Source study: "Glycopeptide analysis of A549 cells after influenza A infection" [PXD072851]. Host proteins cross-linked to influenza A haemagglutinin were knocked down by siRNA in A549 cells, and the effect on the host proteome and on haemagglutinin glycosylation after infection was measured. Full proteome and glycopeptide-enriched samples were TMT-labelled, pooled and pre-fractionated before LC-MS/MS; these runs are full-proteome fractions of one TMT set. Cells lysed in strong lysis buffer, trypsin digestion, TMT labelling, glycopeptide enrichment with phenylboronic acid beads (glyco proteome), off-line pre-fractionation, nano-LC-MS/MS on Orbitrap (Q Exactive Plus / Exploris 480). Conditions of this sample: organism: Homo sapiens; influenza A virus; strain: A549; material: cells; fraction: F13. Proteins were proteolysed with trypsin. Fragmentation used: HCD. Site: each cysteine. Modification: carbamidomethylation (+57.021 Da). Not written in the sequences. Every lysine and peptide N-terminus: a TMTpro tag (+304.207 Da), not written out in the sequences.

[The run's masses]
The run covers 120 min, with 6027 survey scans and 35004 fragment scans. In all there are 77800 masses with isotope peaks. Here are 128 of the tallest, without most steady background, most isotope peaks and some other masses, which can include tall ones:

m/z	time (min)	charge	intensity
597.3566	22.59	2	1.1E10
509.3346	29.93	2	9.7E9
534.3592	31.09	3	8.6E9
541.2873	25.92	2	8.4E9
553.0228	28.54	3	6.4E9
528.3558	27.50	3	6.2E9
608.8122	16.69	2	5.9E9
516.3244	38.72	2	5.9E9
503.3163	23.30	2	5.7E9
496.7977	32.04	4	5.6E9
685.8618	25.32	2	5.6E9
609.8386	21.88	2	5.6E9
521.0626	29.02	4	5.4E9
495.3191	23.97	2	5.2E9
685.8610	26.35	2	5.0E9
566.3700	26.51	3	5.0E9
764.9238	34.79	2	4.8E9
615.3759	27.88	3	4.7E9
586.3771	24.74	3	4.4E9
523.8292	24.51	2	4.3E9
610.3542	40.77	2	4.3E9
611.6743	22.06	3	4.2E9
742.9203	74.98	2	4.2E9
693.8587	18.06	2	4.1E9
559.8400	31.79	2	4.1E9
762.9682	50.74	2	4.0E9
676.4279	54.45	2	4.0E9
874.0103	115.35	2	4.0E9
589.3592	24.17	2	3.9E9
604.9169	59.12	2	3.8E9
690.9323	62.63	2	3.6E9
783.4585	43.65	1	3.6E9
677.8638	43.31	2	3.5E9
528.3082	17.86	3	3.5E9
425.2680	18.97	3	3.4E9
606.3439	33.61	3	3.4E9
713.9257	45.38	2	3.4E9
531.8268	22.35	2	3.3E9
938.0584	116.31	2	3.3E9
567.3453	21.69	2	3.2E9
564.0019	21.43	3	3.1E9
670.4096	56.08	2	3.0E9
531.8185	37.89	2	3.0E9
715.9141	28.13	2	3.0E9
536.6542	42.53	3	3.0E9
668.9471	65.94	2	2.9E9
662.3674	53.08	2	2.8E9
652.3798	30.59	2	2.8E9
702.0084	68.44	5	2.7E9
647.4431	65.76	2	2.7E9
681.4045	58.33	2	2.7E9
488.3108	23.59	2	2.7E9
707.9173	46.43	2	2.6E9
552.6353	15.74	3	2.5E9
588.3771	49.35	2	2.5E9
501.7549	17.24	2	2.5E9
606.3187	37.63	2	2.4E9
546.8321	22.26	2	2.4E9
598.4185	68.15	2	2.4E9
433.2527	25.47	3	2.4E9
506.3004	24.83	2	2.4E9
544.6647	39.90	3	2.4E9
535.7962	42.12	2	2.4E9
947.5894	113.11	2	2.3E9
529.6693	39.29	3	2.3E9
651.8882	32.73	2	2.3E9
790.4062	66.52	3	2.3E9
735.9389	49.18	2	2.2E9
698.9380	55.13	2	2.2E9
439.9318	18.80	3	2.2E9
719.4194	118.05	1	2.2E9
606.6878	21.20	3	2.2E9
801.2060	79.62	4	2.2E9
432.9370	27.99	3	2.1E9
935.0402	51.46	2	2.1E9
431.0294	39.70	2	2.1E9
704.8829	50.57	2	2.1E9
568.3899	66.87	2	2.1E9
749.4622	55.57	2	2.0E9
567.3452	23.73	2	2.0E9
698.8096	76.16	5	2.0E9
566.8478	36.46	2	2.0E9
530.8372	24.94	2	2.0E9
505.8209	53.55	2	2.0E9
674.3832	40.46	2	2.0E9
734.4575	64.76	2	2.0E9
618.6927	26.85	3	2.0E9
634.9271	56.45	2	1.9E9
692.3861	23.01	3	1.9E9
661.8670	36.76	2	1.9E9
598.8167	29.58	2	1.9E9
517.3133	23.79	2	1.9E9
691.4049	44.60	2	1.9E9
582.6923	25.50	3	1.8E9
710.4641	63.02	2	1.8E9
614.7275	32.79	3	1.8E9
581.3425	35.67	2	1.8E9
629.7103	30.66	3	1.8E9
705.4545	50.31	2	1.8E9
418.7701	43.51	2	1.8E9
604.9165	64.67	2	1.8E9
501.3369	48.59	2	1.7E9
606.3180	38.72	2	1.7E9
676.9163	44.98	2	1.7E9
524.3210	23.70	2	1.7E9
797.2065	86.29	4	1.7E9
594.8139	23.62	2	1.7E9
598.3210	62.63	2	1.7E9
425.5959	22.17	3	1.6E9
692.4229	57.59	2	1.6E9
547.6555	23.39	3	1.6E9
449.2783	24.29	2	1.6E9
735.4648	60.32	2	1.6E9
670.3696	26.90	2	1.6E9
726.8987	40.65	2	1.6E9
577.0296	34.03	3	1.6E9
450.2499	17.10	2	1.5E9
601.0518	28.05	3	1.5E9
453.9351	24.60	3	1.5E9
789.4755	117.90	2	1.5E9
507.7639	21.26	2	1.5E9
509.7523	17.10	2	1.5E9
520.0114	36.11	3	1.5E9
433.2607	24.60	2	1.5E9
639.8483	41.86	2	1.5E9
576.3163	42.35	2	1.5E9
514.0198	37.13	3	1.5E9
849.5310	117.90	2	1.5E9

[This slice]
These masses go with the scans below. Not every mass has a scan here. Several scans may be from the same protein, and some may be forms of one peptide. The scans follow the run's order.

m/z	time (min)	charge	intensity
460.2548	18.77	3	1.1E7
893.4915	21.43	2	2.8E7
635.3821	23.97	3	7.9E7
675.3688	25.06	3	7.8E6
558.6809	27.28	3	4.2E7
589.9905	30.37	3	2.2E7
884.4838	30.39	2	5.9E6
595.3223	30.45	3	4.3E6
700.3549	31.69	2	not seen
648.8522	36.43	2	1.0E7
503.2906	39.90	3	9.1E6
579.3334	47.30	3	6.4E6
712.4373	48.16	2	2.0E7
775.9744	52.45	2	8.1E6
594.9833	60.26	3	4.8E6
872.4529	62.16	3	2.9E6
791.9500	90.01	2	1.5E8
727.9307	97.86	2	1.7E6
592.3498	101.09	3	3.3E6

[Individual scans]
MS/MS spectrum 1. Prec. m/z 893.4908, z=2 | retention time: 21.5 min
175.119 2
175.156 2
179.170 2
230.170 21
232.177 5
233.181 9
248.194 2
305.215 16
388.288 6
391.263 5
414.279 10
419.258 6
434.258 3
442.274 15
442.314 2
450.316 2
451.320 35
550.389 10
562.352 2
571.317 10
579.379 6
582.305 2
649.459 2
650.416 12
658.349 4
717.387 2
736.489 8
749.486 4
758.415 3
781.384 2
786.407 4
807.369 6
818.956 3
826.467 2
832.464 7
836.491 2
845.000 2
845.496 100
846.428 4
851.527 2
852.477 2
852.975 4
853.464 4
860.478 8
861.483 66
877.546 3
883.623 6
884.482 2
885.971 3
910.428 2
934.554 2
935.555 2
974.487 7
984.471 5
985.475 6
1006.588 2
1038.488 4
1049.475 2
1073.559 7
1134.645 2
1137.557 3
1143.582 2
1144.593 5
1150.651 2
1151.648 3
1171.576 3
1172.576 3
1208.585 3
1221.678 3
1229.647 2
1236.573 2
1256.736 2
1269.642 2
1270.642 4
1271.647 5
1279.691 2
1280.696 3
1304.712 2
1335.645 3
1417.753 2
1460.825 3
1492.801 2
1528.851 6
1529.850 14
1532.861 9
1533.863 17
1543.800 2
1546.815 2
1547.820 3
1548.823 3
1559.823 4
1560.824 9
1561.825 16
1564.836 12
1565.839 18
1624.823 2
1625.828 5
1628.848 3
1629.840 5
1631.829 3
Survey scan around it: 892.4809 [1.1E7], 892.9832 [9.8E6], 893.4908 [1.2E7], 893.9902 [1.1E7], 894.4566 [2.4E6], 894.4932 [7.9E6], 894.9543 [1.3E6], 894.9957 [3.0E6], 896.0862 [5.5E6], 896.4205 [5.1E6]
Peptide candidates: {"HESQM[+15.9949]DSVVK with an M+2 precursor": 0.90}
Source protein: Receptor expression-enhancing protein 5 (REEP5, Q00765)
Fragment matches: 451.320 = y1, 305.215 = whole tag, 442.274 = b1, 571.317 = b2, 414.279 = a1, 550.389 = y2, 860.478 = parent-CH4SO(2+), 736.489 = y4, 985.475 = b6-CH4SO iso1, 984.471 = b6-CH4SO, 1271.647 = b9-CH4SO iso2, 658.349 = b3, 786.407 = b4, 1270.642 = b9-CH4SO iso1, 758.415 = a4, 935.555 = y6-CH4SO iso1, 649.459 = y3, 934.554 = y6-CH4SO, 1269.642 = b9-CH4SO

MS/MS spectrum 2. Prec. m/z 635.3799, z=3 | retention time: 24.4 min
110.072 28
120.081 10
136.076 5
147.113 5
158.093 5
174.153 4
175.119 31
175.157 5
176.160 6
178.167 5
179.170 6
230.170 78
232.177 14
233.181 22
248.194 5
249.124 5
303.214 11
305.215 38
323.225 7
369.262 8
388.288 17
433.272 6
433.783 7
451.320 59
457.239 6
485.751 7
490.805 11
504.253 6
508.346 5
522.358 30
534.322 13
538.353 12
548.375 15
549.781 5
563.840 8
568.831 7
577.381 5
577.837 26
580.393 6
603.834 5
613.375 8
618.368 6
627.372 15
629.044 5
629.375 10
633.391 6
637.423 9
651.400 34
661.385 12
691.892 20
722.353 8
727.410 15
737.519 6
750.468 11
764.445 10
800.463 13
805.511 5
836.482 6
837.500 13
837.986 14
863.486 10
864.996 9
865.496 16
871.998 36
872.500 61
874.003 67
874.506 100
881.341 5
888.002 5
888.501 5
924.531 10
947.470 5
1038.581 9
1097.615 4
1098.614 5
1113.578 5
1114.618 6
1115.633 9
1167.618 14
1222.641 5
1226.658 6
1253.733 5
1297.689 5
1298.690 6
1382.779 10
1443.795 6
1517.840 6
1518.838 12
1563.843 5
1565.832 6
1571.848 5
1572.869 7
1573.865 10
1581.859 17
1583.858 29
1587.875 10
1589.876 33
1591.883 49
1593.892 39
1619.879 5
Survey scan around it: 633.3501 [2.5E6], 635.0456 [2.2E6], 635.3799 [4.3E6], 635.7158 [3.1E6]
Peptide candidates: {"KENSSVEAK": 0.99}
Source protein: Cyclin-dependent kinase 12 (CDK12, Q9NYV4)
Fragment matches: 451.320 = y1, 305.215 = whole tag, 651.400 = y3, 522.358 = y2, 577.837 = b5(2+), 691.892 = b7(2+), 727.410 = b8(2+), 627.372 = b6(2+), 1167.618 = y8, 534.322 = b4(2+), 837.500 = y5, 750.468 = y4, 490.805 = b3(2+), 1382.779 = b7, 924.531 = y6, 629.375 = parent-H2O(3+), 1038.581 = y7, 369.262 = b1(2+), 568.831 = b5-H2O(2+), 433.783 = b2(2+), 618.368 = b6-H2O(2+), 633.391 = y3-H2O, 737.519 = b1, 1253.733 = b6

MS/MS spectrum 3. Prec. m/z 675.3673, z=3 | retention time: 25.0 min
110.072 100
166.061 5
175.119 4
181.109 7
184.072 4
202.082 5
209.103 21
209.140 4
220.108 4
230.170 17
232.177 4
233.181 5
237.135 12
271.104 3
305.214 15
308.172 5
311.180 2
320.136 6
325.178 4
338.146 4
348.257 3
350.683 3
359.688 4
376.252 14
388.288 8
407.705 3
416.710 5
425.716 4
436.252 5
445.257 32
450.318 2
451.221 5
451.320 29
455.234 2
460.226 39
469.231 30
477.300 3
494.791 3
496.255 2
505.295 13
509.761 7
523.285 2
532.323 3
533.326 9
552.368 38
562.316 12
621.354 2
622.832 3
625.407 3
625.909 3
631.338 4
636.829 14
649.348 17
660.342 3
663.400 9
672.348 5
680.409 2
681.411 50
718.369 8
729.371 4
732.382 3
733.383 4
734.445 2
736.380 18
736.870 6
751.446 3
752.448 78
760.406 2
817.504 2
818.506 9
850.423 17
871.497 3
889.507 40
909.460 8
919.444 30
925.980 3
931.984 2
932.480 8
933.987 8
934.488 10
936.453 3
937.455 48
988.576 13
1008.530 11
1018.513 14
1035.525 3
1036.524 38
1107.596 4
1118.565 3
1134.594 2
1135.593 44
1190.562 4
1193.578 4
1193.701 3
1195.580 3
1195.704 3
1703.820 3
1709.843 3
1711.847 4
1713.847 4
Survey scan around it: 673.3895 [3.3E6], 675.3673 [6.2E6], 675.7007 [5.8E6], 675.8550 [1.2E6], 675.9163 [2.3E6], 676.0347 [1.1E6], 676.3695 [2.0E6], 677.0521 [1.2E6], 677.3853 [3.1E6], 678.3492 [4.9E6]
Peptide candidates: {"AEGSSNSVVHAETK": 0.99}
Source protein: Cyclin-dependent kinase 12 (CDK12, Q9NYV4)
Fragment matches: 110.072 = Imm-H, 752.448 = y4, 681.411 = y3, 937.455 = b7, 1135.593 = b9, 889.507 = y5, 552.368 = y2, 1036.524 = b8, 445.257 = y5(2+), 919.444 = b7-H2O, 451.320 = y1, 209.103 = int. HA, 736.380 = b5, 649.348 = b4, 850.423 = b6, 305.214 = whole tag, 376.252 = b1, 636.829 = b10(2+), 1018.513 = b8-H2O, 505.295 = b2, 988.576 = y6, 237.135 = int. VH, 562.316 = b3, 1008.530 = a8, 663.400 = y3-H2O, 718.369 = b5-H2O, 909.460 = a7, 181.109 = int. HA-CO, 736.870 = b12(2+), 320.136 = int. HAE-H2O, 202.082 = int. SN, 672.348 = b11(2+), 308.172 = int. VHA, 436.252 = y5-H2O(2+), 209.140 = int. VH-CO, 338.146 = int. HAE, 184.072 = int. SN-H2O, 631.338 = b4-H2O, 1107.596 = a9, 494.791 = y6(2+), 348.257 = a1, 871.497 = y5-H2O, 477.300 = a2, 1118.565 = b9-NH3, 760.406 = y12(2+), 621.354 = a4

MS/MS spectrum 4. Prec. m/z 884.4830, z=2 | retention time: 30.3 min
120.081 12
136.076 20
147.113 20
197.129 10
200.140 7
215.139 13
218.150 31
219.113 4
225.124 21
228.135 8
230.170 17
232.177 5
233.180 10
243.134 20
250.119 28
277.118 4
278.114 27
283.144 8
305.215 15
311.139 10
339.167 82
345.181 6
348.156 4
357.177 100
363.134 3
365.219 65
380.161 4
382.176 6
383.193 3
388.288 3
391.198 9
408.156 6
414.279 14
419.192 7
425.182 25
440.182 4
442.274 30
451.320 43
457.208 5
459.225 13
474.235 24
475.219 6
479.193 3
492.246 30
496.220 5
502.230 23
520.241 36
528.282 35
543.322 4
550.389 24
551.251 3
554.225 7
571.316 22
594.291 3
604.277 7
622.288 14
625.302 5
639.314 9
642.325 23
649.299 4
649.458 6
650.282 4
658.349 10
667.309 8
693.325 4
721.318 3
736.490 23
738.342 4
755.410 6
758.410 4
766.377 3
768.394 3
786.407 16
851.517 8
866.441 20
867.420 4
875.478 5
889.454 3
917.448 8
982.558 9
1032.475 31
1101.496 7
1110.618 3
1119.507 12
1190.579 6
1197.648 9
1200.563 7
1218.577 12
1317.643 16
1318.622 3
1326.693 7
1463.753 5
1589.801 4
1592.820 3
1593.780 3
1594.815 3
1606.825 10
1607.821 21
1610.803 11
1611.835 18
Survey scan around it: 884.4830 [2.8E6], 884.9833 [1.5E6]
Peptide candidates: {"HESQMDSVVK": 0.99}
Source protein: Receptor expression-enhancing protein 5 (REEP5, Q00765)
Fragment matches: 451.320 = y1, 1032.475 = b6, 442.274 = b1, 550.389 = y2, 736.490 = y4, 571.316 = b2, 1317.643 = b9, 786.407 = b4, 305.215 = whole tag, 414.279 = a1, 459.225 = b5(2+), 1119.507 = b7, 1218.577 = b8, 658.349 = b3, 1197.648 = y8, 982.558 = y6, 851.517 = y5, 917.448 = b5, 1200.563 = b8-H2O, 1326.693 = y9, 1101.496 = b7-H2O, 1190.579 = a8, 649.458 = y3, 875.478 = parent-H2O(2+), 543.322 = a2, 758.410 = a4, 551.251 = b7-H2O(2+), 889.454 = a5, 1110.618 = y7, 768.394 = b4-H2O

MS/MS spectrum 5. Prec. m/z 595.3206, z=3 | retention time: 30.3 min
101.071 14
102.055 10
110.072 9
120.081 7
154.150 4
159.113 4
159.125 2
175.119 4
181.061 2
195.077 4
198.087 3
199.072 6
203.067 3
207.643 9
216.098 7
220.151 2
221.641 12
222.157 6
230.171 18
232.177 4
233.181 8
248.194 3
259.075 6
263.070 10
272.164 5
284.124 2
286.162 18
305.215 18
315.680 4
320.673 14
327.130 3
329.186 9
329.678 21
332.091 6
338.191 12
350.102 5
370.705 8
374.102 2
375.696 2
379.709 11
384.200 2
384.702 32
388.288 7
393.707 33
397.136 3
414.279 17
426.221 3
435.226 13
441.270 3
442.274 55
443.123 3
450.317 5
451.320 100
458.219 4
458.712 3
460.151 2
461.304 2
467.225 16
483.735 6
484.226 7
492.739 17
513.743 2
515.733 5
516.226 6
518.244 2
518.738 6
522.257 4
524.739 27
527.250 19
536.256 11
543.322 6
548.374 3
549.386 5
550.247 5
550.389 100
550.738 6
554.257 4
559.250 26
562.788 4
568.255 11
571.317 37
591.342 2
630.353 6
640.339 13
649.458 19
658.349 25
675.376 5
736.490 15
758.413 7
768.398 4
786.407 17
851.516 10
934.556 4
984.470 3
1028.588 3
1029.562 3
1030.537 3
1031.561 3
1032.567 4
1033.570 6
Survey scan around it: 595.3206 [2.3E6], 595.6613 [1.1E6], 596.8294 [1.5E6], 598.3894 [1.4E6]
Against scan 4, the neutral mass is about 15.99 Da heavier. The peaks in common include scan 4's b2, b3, b4, y1, y2, y3, y4 and y5. Moved by the same mass, divided by the ion's charge: that scan's b5(2+) to 467.225.
Peptide candidates: {"HESQM[+15.9949]DSVVK": 0.99}
Source protein: Receptor expression-enhancing protein 5 (REEP5, Q00765)
Fragment matches: 451.320 = y1, 550.389 = y2, 442.274 = b1, 571.317 = b2, 393.707 = b4(2+), 384.702 = b4-H2O(2+), 524.739 = b6(2+), 559.250 = b7-H2O(2+), 658.349 = b3, 329.678 = b3(2+), 649.458 = y3, 286.162 = b2(2+), 305.215 = whole tag, 786.407 = b4, 414.279 = a1, 467.225 = b5(2+), 736.490 = y4, 320.673 = b3-H2O(2+), 101.071 = Imm-Q, 640.339 = b3-H2O, 221.641 = b1(2+), 568.255 = b7(2+), 102.055 = Imm-E, 851.516 = y5, 263.070 = int. M[+15.9949]D, 110.072 = Imm-H, 216.098 = int. SQ, 758.413 = a4, 543.322 = a2, 630.353 = a3, 516.226 = b6-NH3(2+), 332.091 = int. M[+15.9949]DS-H2O, 350.102 = int. M[+15.9949]DS, 515.733 = b6-H2O(2+), 768.398 = b4-H2O, 458.219 = b5-H2O(2+), 934.556 = y6-CH4SO, 203.067 = int. DS, 984.470 = b6-CH4SO, 458.712 = b5-NH3(2+), 198.087 = int. SQ-H2O

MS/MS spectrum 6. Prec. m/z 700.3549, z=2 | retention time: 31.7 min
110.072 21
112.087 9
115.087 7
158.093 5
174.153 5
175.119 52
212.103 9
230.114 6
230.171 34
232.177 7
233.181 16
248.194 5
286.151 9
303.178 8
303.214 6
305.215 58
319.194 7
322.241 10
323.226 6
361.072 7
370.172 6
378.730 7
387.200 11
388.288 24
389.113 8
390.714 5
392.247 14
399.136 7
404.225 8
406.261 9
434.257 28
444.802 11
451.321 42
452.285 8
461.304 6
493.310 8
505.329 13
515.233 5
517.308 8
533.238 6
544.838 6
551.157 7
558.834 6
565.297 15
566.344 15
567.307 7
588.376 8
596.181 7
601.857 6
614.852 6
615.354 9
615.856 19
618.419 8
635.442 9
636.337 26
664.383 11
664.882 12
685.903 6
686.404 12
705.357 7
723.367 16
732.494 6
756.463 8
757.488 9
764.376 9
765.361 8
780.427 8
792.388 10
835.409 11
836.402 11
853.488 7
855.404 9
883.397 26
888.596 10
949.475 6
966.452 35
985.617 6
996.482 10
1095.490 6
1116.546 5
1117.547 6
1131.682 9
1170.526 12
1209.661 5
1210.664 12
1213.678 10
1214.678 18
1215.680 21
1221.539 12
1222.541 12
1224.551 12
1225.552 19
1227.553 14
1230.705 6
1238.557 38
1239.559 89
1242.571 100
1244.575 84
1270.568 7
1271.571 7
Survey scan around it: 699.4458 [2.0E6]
Peptide candidates: {"EMASCITQR": 0.99}
Source protein: Pre-rRNA-processing protein TSR2 homolog (TSR2, Q969E8)
Fragment matches: 305.215 = whole tag, 175.119 = y1, 966.452 = y8, 434.257 = b1, 883.397 = b5, 636.337 = b3, 723.367 = b4, 565.297 = b2, 387.200 = y3-NH3, 835.409 = y7, 996.482 = b6, 406.261 = a1, 764.376 = y6, 855.404 = a5, 286.151 = y2-NH3, 112.087 = Imm-R-NH3, 517.308 = y4, 303.178 = y2, 404.225 = y3, 705.357 = b4-H2O, 158.093 = y1-NH3

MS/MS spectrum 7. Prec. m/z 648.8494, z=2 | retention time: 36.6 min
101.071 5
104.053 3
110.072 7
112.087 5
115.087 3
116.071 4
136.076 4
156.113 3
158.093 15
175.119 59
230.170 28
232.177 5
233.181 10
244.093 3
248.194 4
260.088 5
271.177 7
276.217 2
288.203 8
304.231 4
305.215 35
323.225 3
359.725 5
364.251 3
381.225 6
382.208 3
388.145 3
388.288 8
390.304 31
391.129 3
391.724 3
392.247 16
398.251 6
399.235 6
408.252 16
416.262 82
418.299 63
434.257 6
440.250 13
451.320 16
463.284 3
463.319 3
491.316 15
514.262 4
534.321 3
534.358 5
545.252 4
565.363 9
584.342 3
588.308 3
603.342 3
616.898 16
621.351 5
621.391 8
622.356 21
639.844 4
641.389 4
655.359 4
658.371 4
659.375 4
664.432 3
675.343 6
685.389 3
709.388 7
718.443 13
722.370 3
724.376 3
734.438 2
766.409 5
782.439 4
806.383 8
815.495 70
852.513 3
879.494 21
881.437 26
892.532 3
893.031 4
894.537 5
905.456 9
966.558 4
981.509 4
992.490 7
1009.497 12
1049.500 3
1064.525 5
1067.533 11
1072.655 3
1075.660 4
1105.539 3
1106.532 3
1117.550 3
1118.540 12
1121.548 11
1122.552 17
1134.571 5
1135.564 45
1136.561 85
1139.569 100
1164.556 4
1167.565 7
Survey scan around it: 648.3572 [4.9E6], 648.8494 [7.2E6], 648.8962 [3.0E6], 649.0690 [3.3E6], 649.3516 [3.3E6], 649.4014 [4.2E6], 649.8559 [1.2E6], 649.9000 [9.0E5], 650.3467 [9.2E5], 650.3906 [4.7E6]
Peptide candidates: {"SVMSGDQLR": 0.99}
Source protein: GTPase-activating protein and VPS9 domain-containing protein 1 (GAPVD1, Q14C86)
Fragment matches: 416.262 = y3, 175.119 = y1, 305.215 = whole tag, 881.437 = b6, 622.356 = b3, 392.247 = b1, 158.093 = y1-NH3, 491.316 = b2, 1009.497 = b7, 905.456 = y8, 806.383 = y7, 288.203 = y2, 271.177 = y2-NH3, 709.388 = b4, 675.343 = y6, 398.251 = y3-H2O, 399.235 = y3-NH3, 112.087 = Imm-R-NH3, 101.071 = Imm-Q, 766.409 = b5, 260.088 = int. SGD, 639.844 = parent-H2O(2+), 514.262 = y4-NH3, 588.308 = y5, 391.129 = int. MSGD, 463.319 = a2, 364.251 = a1, 104.053 = Imm-M, 388.145 = int. SGDQ

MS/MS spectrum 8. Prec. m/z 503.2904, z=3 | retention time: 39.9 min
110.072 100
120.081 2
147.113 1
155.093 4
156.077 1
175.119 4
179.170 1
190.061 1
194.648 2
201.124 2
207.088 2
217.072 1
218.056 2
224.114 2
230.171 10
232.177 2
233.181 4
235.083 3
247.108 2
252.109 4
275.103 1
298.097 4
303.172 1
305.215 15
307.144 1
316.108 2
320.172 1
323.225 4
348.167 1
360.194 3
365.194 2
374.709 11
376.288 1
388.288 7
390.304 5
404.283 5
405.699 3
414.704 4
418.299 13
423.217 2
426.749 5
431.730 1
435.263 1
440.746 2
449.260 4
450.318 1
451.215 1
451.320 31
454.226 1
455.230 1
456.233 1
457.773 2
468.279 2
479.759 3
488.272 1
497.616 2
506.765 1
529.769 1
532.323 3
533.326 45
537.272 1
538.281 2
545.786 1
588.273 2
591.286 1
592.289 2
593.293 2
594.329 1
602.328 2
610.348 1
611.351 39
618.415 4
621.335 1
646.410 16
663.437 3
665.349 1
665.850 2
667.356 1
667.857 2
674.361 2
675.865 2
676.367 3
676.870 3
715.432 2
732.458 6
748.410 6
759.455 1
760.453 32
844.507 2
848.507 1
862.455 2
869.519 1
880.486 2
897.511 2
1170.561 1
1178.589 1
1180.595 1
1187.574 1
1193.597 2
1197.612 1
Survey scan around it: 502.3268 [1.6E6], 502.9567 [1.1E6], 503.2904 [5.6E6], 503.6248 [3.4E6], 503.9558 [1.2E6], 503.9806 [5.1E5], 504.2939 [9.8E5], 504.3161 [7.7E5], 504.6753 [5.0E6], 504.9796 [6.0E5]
Peptide candidates: {"IDLNHCK": 0.99}
Source protein: Lysine-specific demethylase 2B (KDM2B, Q8NHM5)
Fragment matches: 110.072 = Imm-H, 533.326 = b2, 611.351 = y2, 760.453 = b4, 451.320 = y1, 646.410 = b3, 305.215 = whole tag, 418.299 = b1, 374.709 = y3(2+), 748.410 = y3, 732.458 = a4, 390.304 = a1, 449.260 = b5(2+), 298.097 = int. HC, 618.415 = a3, 252.109 = int. NH, 479.759 = y5-NH3(2+), 497.616 = parent-NH3(3+), 897.511 = b5, 224.114 = int. NH-CO, 862.455 = y4, 440.746 = b5-NH3(2+), 880.486 = b5-NH3, 423.217 = y4-NH3(2+), 365.194 = int. LNH, 594.329 = y2-NH3, 545.786 = y6(2+), 431.730 = y4(2+), 869.519 = a5, 488.272 = y5(2+), 537.272 = y6-NH3(2+)

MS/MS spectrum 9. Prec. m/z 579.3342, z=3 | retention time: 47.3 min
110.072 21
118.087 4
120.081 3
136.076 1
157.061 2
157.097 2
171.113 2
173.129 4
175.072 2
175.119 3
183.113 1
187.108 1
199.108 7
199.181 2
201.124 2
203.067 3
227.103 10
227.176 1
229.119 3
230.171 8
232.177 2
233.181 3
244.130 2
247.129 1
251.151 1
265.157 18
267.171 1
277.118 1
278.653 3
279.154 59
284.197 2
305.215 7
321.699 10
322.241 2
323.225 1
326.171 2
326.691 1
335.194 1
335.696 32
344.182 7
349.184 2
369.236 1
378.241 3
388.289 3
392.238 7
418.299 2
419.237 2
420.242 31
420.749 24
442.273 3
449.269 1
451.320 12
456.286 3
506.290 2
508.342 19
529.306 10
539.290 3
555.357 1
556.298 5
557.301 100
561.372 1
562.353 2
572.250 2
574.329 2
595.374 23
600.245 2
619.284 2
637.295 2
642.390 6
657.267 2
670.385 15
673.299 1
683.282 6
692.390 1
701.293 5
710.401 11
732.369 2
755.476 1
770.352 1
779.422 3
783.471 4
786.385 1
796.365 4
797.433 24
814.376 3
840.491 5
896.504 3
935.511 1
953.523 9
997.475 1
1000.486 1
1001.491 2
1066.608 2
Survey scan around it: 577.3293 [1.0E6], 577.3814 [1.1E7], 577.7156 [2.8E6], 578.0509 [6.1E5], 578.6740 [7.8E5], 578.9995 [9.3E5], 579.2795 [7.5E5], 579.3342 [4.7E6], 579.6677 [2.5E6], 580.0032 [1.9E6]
Peptide candidates: {"DHLLGVSDSGK": 0.99}
Source protein: Guanine deaminase (GDA, Q9Y2T3)
Fragment matches: 557.301 = b2, 279.154 = b2(2+), 335.696 = b3(2+), 420.242 = b1, 420.749 = b5(2+), 797.433 = y5, 595.374 = y3, 110.072 = Imm-H, 508.342 = y2, 670.385 = b3, 451.320 = y1, 710.401 = y4, 529.306 = a2, 953.523 = y7, 305.215 = whole tag, 392.238 = b4(2+), 642.390 = a3, 840.491 = b5, 783.471 = b4, 539.290 = b2-H2O, 203.067 = int. SD, 779.422 = y5-H2O, 896.504 = y6, 175.072 = int. SD-CO, 171.113 = int. LG, 157.097 = int. GV, 1066.608 = y8, 199.181 = int. LL-CO, 244.130 = int. GVS, 284.197 = int. LLG, 326.691 = b3-H2O(2+), 935.511 = y7-H2O, 692.390 = y4-H2O, 227.176 = int. LL, 187.108 = int. VS, 755.476 = a4, 251.151 = int. HL

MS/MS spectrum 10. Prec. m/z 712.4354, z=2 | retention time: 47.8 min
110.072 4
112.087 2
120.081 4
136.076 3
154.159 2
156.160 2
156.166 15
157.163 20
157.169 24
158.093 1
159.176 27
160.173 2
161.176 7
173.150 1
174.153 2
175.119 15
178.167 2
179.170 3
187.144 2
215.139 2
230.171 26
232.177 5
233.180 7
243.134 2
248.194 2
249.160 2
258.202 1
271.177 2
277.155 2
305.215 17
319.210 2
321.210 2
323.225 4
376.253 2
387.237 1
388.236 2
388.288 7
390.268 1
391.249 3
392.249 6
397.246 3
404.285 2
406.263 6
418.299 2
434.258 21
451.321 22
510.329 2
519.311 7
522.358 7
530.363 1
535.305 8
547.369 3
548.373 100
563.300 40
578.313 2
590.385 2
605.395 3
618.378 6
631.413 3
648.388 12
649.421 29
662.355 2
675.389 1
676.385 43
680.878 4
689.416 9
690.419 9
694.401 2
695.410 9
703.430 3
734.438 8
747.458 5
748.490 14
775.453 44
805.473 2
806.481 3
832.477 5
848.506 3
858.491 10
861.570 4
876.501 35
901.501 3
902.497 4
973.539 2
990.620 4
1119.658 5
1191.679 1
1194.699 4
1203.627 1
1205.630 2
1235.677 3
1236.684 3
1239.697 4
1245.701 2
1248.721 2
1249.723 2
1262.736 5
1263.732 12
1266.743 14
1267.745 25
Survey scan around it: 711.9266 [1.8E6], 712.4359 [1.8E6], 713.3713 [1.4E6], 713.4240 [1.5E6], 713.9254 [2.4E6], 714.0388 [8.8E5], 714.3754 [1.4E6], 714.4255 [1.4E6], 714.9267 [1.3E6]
Peptide candidates: {"EEIVTPK": 0.99}
Source protein: Cyclin-dependent kinase 12 (CDK12, Q9NYV4)
Fragment matches: 548.373 = y2, 775.453 = b4, 676.385 = b3, 563.300 = b2, 876.501 = b5, 649.421 = y3, 451.321 = y1, 434.258 = b1, 305.215 = whole tag, 748.490 = y4, 648.388 = a3, 858.491 = b5-H2O, 535.305 = a2, 406.263 = a1, 747.458 = a4, 990.620 = y6, 861.570 = y5, 703.430 = parent-H2O(2+), 848.506 = a5, 631.413 = y3-H2O, 215.139 = int. EI-CO, 243.134 = int. EI, 530.363 = y2-H2O

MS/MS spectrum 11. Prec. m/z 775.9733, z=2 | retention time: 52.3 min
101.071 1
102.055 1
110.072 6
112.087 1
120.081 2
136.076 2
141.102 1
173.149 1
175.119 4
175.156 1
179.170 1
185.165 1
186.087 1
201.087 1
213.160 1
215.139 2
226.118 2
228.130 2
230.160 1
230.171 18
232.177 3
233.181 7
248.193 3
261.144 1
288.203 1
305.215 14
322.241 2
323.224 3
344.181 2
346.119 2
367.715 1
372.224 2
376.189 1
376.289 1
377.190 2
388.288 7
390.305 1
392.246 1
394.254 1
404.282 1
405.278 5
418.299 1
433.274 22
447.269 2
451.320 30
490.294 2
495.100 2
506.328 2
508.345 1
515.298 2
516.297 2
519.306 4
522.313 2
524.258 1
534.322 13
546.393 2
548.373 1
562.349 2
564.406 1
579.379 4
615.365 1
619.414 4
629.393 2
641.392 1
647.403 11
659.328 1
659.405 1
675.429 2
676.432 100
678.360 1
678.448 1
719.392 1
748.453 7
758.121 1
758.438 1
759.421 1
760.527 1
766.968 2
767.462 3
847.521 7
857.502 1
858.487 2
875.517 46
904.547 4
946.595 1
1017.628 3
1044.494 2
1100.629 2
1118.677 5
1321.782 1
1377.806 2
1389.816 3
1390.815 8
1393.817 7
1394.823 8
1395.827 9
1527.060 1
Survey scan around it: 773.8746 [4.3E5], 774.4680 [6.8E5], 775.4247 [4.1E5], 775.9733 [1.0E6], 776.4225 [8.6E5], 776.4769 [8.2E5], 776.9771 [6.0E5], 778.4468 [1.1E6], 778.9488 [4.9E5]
Peptide candidates: {"QTLEVPQK": 0.98}
Source protein: G patch domain-containing protein 1 (GPATCH1, Q9BRR8)
Fragment matches: 676.432 = y3, 875.517 = b5, 451.320 = y1, 433.274 = b1, 305.215 = whole tag, 534.322 = b2, 647.403 = b3, 847.521 = a5, 1118.677 = y7, 405.278 = a1, 904.547 = y5, 579.379 = y2, 619.414 = a3, 1017.628 = y6, 767.462 = parent-NH3(2+), 1100.629 = b7, 506.328 = a2, 344.181 = int. TLE, 629.393 = b3-H2O, 226.118 = int. PQ, 766.968 = parent-H2O(2+), 858.487 = b5-NH3, 562.349 = y2-NH3, 215.139 = int. TL, 102.055 = Imm-E, 759.421 = b4-NH3, 101.071 = Imm-Q, 857.502 = b5-H2O, 758.438 = b4-H2O, 659.405 = y3-NH3

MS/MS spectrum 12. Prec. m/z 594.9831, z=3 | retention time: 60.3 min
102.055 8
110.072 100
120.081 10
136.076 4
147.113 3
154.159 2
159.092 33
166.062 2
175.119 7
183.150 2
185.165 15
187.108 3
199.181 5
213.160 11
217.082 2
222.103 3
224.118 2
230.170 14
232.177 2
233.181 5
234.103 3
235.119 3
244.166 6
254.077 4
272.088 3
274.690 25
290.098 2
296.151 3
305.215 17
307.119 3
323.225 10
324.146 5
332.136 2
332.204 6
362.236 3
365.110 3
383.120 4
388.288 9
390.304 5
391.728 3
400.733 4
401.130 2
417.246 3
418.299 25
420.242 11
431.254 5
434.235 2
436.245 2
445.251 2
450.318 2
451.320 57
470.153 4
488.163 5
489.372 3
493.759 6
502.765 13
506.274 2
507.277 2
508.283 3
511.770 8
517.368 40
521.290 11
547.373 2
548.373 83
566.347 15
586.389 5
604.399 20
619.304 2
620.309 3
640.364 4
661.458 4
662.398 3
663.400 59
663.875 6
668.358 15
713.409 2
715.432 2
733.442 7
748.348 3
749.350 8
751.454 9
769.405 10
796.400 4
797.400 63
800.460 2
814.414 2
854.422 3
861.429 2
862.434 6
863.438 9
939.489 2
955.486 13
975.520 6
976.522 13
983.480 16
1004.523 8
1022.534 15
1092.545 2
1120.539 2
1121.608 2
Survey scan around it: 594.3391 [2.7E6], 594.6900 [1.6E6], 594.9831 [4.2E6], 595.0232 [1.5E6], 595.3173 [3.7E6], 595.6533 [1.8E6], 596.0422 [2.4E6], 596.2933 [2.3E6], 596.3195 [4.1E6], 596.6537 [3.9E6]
Peptide candidates: {"DTFEWHPDK": 0.99}
Source protein: G patch domain-containing protein 1 (GPATCH1, Q9BRR8)
Fragment matches: 110.072 = Imm-H, 797.400 = b4, 663.400 = y3, 451.320 = y1, 159.092 = Imm-W, 305.215 = whole tag, 983.480 = b5, 566.347 = y2, 668.358 = b3, 955.486 = a5, 521.290 = b2, 420.242 = b1, 769.405 = a4, 120.081 = Imm-F, 102.055 = Imm-E, 332.204 = y3(2+), 324.146 = int. WH, 640.364 = a3, 400.733 = y4(2+), 296.151 = int. WH-CO, 391.728 = y4-H2O(2+), 235.119 = int. HP, 800.460 = y4, 1120.539 = b6, 1092.545 = a6

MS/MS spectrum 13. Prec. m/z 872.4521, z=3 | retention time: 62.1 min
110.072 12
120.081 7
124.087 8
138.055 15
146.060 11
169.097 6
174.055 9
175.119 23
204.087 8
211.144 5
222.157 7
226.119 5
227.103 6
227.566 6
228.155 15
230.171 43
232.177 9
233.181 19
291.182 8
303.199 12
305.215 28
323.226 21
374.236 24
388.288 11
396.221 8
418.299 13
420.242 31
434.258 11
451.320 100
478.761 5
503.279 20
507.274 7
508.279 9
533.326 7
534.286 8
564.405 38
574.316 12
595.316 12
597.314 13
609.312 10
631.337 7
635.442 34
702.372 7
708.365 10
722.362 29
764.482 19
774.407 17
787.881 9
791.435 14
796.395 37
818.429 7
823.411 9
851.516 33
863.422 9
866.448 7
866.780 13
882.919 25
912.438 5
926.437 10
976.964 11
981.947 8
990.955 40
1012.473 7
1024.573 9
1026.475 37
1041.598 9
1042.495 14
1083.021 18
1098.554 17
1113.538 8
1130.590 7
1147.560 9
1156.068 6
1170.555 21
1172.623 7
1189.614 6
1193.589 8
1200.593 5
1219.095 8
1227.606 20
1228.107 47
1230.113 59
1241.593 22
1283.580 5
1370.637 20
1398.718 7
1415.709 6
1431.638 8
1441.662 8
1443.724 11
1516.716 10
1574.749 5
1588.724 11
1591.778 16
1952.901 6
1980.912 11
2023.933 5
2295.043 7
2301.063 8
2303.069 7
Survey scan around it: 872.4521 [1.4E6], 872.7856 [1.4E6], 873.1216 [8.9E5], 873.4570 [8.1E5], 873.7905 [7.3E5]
Peptide candidates: {"DNTRPGANSPEMW[+3.9949]SEAIK": 0.90}
Source protein: ATP-dependent RNA helicase DDX1 (DDX1, Q92499)
Fragment matches: 451.320 = y1, 990.955 = b15(2+), 564.405 = y2, 1026.475 = b16(2+), 635.442 = y3, 851.516 = y5, 420.242 = b1, 722.362 = b11(2+), 305.215 = whole tag, 882.919 = b13(2+), 374.236 = y4-NH3(2+), 764.482 = y4, 1083.021 = b17(2+), 774.407 = b4-NH3, 1098.554 = y17(2+), 791.435 = b4, 866.780 = parent-NH3(3+), 1980.912 = b15, 1443.724 = b11, 926.437 = b14(2+), 609.312 = b9(2+), 787.881 = b12(2+), 1041.598 = y6, 1024.573 = y6-NH3, 396.221 = b4(2+), 981.947 = b15-H2O(2+), 534.286 = b2, 1398.718 = y9, 866.448 = parent-H2O(3+), 1172.623 = y7, 1130.590 = b8, 227.103 = int. PE, 1952.901 = a15, 1574.749 = b12, 226.119 = int. PGA, 1200.593 = b9-NH3

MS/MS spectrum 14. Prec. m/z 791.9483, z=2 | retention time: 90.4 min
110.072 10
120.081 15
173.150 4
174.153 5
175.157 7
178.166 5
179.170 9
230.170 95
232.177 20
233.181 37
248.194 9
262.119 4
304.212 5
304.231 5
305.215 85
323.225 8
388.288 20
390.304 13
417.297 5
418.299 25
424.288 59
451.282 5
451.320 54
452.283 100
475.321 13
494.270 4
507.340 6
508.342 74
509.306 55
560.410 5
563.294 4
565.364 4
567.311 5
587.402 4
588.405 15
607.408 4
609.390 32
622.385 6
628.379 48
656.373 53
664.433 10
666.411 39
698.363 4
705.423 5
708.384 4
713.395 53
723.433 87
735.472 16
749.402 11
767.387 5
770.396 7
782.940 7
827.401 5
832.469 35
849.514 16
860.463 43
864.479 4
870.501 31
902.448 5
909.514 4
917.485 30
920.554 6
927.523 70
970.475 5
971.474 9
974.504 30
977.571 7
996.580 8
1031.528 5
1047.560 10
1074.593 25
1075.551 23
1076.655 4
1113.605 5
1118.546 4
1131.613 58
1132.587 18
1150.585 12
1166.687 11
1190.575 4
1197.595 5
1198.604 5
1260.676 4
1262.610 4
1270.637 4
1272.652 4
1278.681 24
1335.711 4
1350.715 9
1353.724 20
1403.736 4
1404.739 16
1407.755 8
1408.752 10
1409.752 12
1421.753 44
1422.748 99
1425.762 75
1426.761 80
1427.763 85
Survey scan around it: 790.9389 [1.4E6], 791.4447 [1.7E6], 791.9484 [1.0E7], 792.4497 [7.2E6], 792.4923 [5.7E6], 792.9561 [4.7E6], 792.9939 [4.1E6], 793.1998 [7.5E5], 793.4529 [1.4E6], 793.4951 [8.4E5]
Peptide candidates: {"FGFGFGGTGK": 0.99}
Source protein: ATP-dependent RNA helicase DDX1 (DDX1, Q92499)
Fragment matches: 452.283 = b1, 723.433 = y5, 305.215 = whole tag, 508.342 = y2, 927.523 = y7, 424.288 = a1, 1131.613 = y9, 509.306 = b2, 451.320 = y1, 656.373 = b3, 713.395 = b4, 628.379 = a3, 860.463 = b5, 666.411 = y4, 832.469 = a5, 609.390 = y3, 870.501 = y6, 917.485 = b6, 974.504 = b7, 1074.593 = y8, 1075.551 = b8, 120.081 = Imm-F, 1047.560 = a8, 782.940 = parent-H2O(2+), 705.423 = y5-H2O, 1113.605 = y9-H2O, 262.119 = int. GFG, 909.514 = y7-H2O

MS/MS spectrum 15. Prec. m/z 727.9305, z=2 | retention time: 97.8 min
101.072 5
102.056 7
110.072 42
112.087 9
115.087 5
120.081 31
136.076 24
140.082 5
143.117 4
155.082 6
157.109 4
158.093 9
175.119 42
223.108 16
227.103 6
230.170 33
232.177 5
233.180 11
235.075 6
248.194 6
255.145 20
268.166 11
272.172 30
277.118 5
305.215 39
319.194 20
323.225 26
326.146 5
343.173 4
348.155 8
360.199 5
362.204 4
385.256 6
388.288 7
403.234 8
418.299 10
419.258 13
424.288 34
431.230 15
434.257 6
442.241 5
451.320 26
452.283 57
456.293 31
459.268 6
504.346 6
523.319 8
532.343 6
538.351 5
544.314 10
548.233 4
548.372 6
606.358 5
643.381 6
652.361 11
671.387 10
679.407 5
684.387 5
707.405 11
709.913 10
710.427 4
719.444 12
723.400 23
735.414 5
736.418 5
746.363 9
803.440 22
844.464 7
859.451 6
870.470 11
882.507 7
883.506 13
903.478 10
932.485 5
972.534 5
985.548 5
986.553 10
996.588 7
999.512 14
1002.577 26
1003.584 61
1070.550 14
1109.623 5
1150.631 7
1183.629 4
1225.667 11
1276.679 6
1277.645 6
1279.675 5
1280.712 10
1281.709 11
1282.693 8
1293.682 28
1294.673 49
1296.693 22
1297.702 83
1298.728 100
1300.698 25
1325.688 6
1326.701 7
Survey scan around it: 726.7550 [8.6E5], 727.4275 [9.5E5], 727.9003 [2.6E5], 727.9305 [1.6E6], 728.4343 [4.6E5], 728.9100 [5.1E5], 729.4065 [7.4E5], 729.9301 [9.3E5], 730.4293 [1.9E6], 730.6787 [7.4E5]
Peptide candidates: {"FPGLYIVGQR with an M+1 precursor": 0.99}
Source protein: Phospholipid-transporting ATPase IC (ATP8B1, O43520)
Fragment matches: 1003.584 = y9 iso1, 452.283 = b1, 175.119 = y1, 305.215 = whole tag, 424.288 = a1, 120.081 = Imm-F, 1002.577 = y9, 136.076 = Imm-Y, 883.506 = b5 iso1, 719.444 = b4, 986.553 = y9-NH3 iso1, 158.093 = y1-NH3, 112.087 = Imm-R-NH3, 882.507 = b5, 459.268 = y4, 736.418 = y6 iso1, 985.548 = y9-NH3, 360.199 = y3, 101.072 = Imm-Q, 606.358 = b3, 442.241 = y4-NH3, 735.414 = y6, 343.173 = y3-NH3, 157.109 = y1-H2O

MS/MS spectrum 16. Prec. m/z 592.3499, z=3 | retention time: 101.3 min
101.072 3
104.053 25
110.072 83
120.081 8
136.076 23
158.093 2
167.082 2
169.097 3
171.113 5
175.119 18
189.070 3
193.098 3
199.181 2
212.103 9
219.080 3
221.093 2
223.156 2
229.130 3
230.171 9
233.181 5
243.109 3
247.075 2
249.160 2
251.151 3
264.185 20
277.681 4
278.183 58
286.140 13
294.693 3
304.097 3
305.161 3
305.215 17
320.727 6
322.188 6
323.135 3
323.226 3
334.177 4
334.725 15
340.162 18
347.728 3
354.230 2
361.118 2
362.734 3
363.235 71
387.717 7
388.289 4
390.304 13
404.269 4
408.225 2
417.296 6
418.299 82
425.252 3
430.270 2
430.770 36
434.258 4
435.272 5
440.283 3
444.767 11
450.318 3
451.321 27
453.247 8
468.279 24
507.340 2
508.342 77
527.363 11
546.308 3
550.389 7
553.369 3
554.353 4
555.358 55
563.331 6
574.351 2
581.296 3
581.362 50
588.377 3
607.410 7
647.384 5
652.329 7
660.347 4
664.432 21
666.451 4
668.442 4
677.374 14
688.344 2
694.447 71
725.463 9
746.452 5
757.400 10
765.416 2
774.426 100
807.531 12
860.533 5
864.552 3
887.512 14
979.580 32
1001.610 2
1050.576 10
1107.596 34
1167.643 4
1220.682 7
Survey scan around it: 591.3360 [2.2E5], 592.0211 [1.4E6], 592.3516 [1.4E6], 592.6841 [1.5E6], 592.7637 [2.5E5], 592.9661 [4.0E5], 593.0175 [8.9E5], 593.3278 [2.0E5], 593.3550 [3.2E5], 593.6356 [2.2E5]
Peptide candidates: {"LHLGYLPNQLFR": 0.99}
Source protein: ATP-dependent RNA helicase DDX1 (DDX1, Q92499)
Fragment matches: 774.426 = y6, 110.072 = Imm-H, 418.299 = b1, 363.235 = b4(2+), 278.183 = b2(2+), 555.358 = b2, 1107.596 = y9, 136.076 = Imm-Y, 340.162 = int. PNQ, 175.119 = y1, 305.215 = whole tag, 334.725 = b3(2+), 887.512 = y7, 677.374 = y5, 390.304 = a1, 527.363 = a2, 444.767 = b5(2+), 757.400 = y6-NH3, 1050.576 = y8, 725.463 = b4, 212.103 = int. PN, 120.081 = Imm-F, 453.247 = int. LPNQ, 1220.682 = y10, 387.717 = y6(2+), 563.331 = y4, 322.188 = y2, 435.272 = y3, 171.113 = int. LG, 660.347 = y5-NH3, 668.442 = b3, 334.177 = int. LGY, 305.161 = y2-NH3, 193.098 = int. GY-CO, 546.308 = y4-NH3, 251.151 = int. HL, 101.072 = Imm-Q, 243.109 = int. NQ, 223.156 = int. HL-CO, 354.230 = b4-H2O(2+), 221.093 = int. GY, 158.093 = y1-NH3, 1001.610 = b6

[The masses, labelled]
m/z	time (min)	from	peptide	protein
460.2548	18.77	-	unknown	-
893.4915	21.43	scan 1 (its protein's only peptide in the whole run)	HESQM[+15.9949]DSVVK with an M+2 precursor	REEP5 (rests on one peptide)
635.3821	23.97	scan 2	KENSSVEAK	CDK12
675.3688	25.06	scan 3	AEGSSNSVVHAETK	CDK12
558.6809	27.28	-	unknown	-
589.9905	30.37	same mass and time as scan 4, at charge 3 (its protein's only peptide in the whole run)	HESQMDSVVK	REEP5 (rests on one peptide)
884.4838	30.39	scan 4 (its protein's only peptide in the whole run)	HESQMDSVVK	REEP5 (rests on one peptide)
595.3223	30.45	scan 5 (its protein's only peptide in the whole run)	HESQM[+15.9949]DSVVK	REEP5 (rests on one peptide)
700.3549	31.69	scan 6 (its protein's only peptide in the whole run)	EMASCITQR	TSR2 (rests on one peptide)
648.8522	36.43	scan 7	SVMSGDQLR	GAPVD1
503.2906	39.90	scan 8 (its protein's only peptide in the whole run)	IDLNHCK	KDM2B (rests on one peptide)
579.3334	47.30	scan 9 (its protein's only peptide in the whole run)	DHLLGVSDSGK	GDA (rests on one peptide)
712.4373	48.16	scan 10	EEIVTPK	CDK12
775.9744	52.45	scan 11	QTLEVPQK	GPATCH1
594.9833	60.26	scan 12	DTFEWHPDK	GPATCH1
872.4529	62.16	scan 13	DNTRPGANSPEMW[+3.9949]SEAIK	DDX1
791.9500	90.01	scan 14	FGFGFGGTGK	DDX1
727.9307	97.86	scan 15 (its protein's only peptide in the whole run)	FPGLYIVGQR with an M+1 precursor	ATP8B1 (rests on one peptide)
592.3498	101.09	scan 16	LHLGYLPNQLFR	DDX1

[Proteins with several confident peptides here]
- Scans 2, 3 and 10: 3 peptides of Cyclin-dependent kinase 12 (CDK12, Q9NYV4). These scans cover residues 430-438, 510-516 and 1423-1436 of its 1490 residues.
- Scans 11 and 12: 2 peptides of G patch domain-containing protein 1 (GPATCH1, Q9BRR8). These scans cover residues 609-617 and 844-851 of its 931 residues.
- Scans 13, 14 and 16: 3 peptides of ATP-dependent RNA helicase DDX1 (DDX1, Q92499). These scans cover residues 163-172, 473-490 and 727-738 of its 740 residues.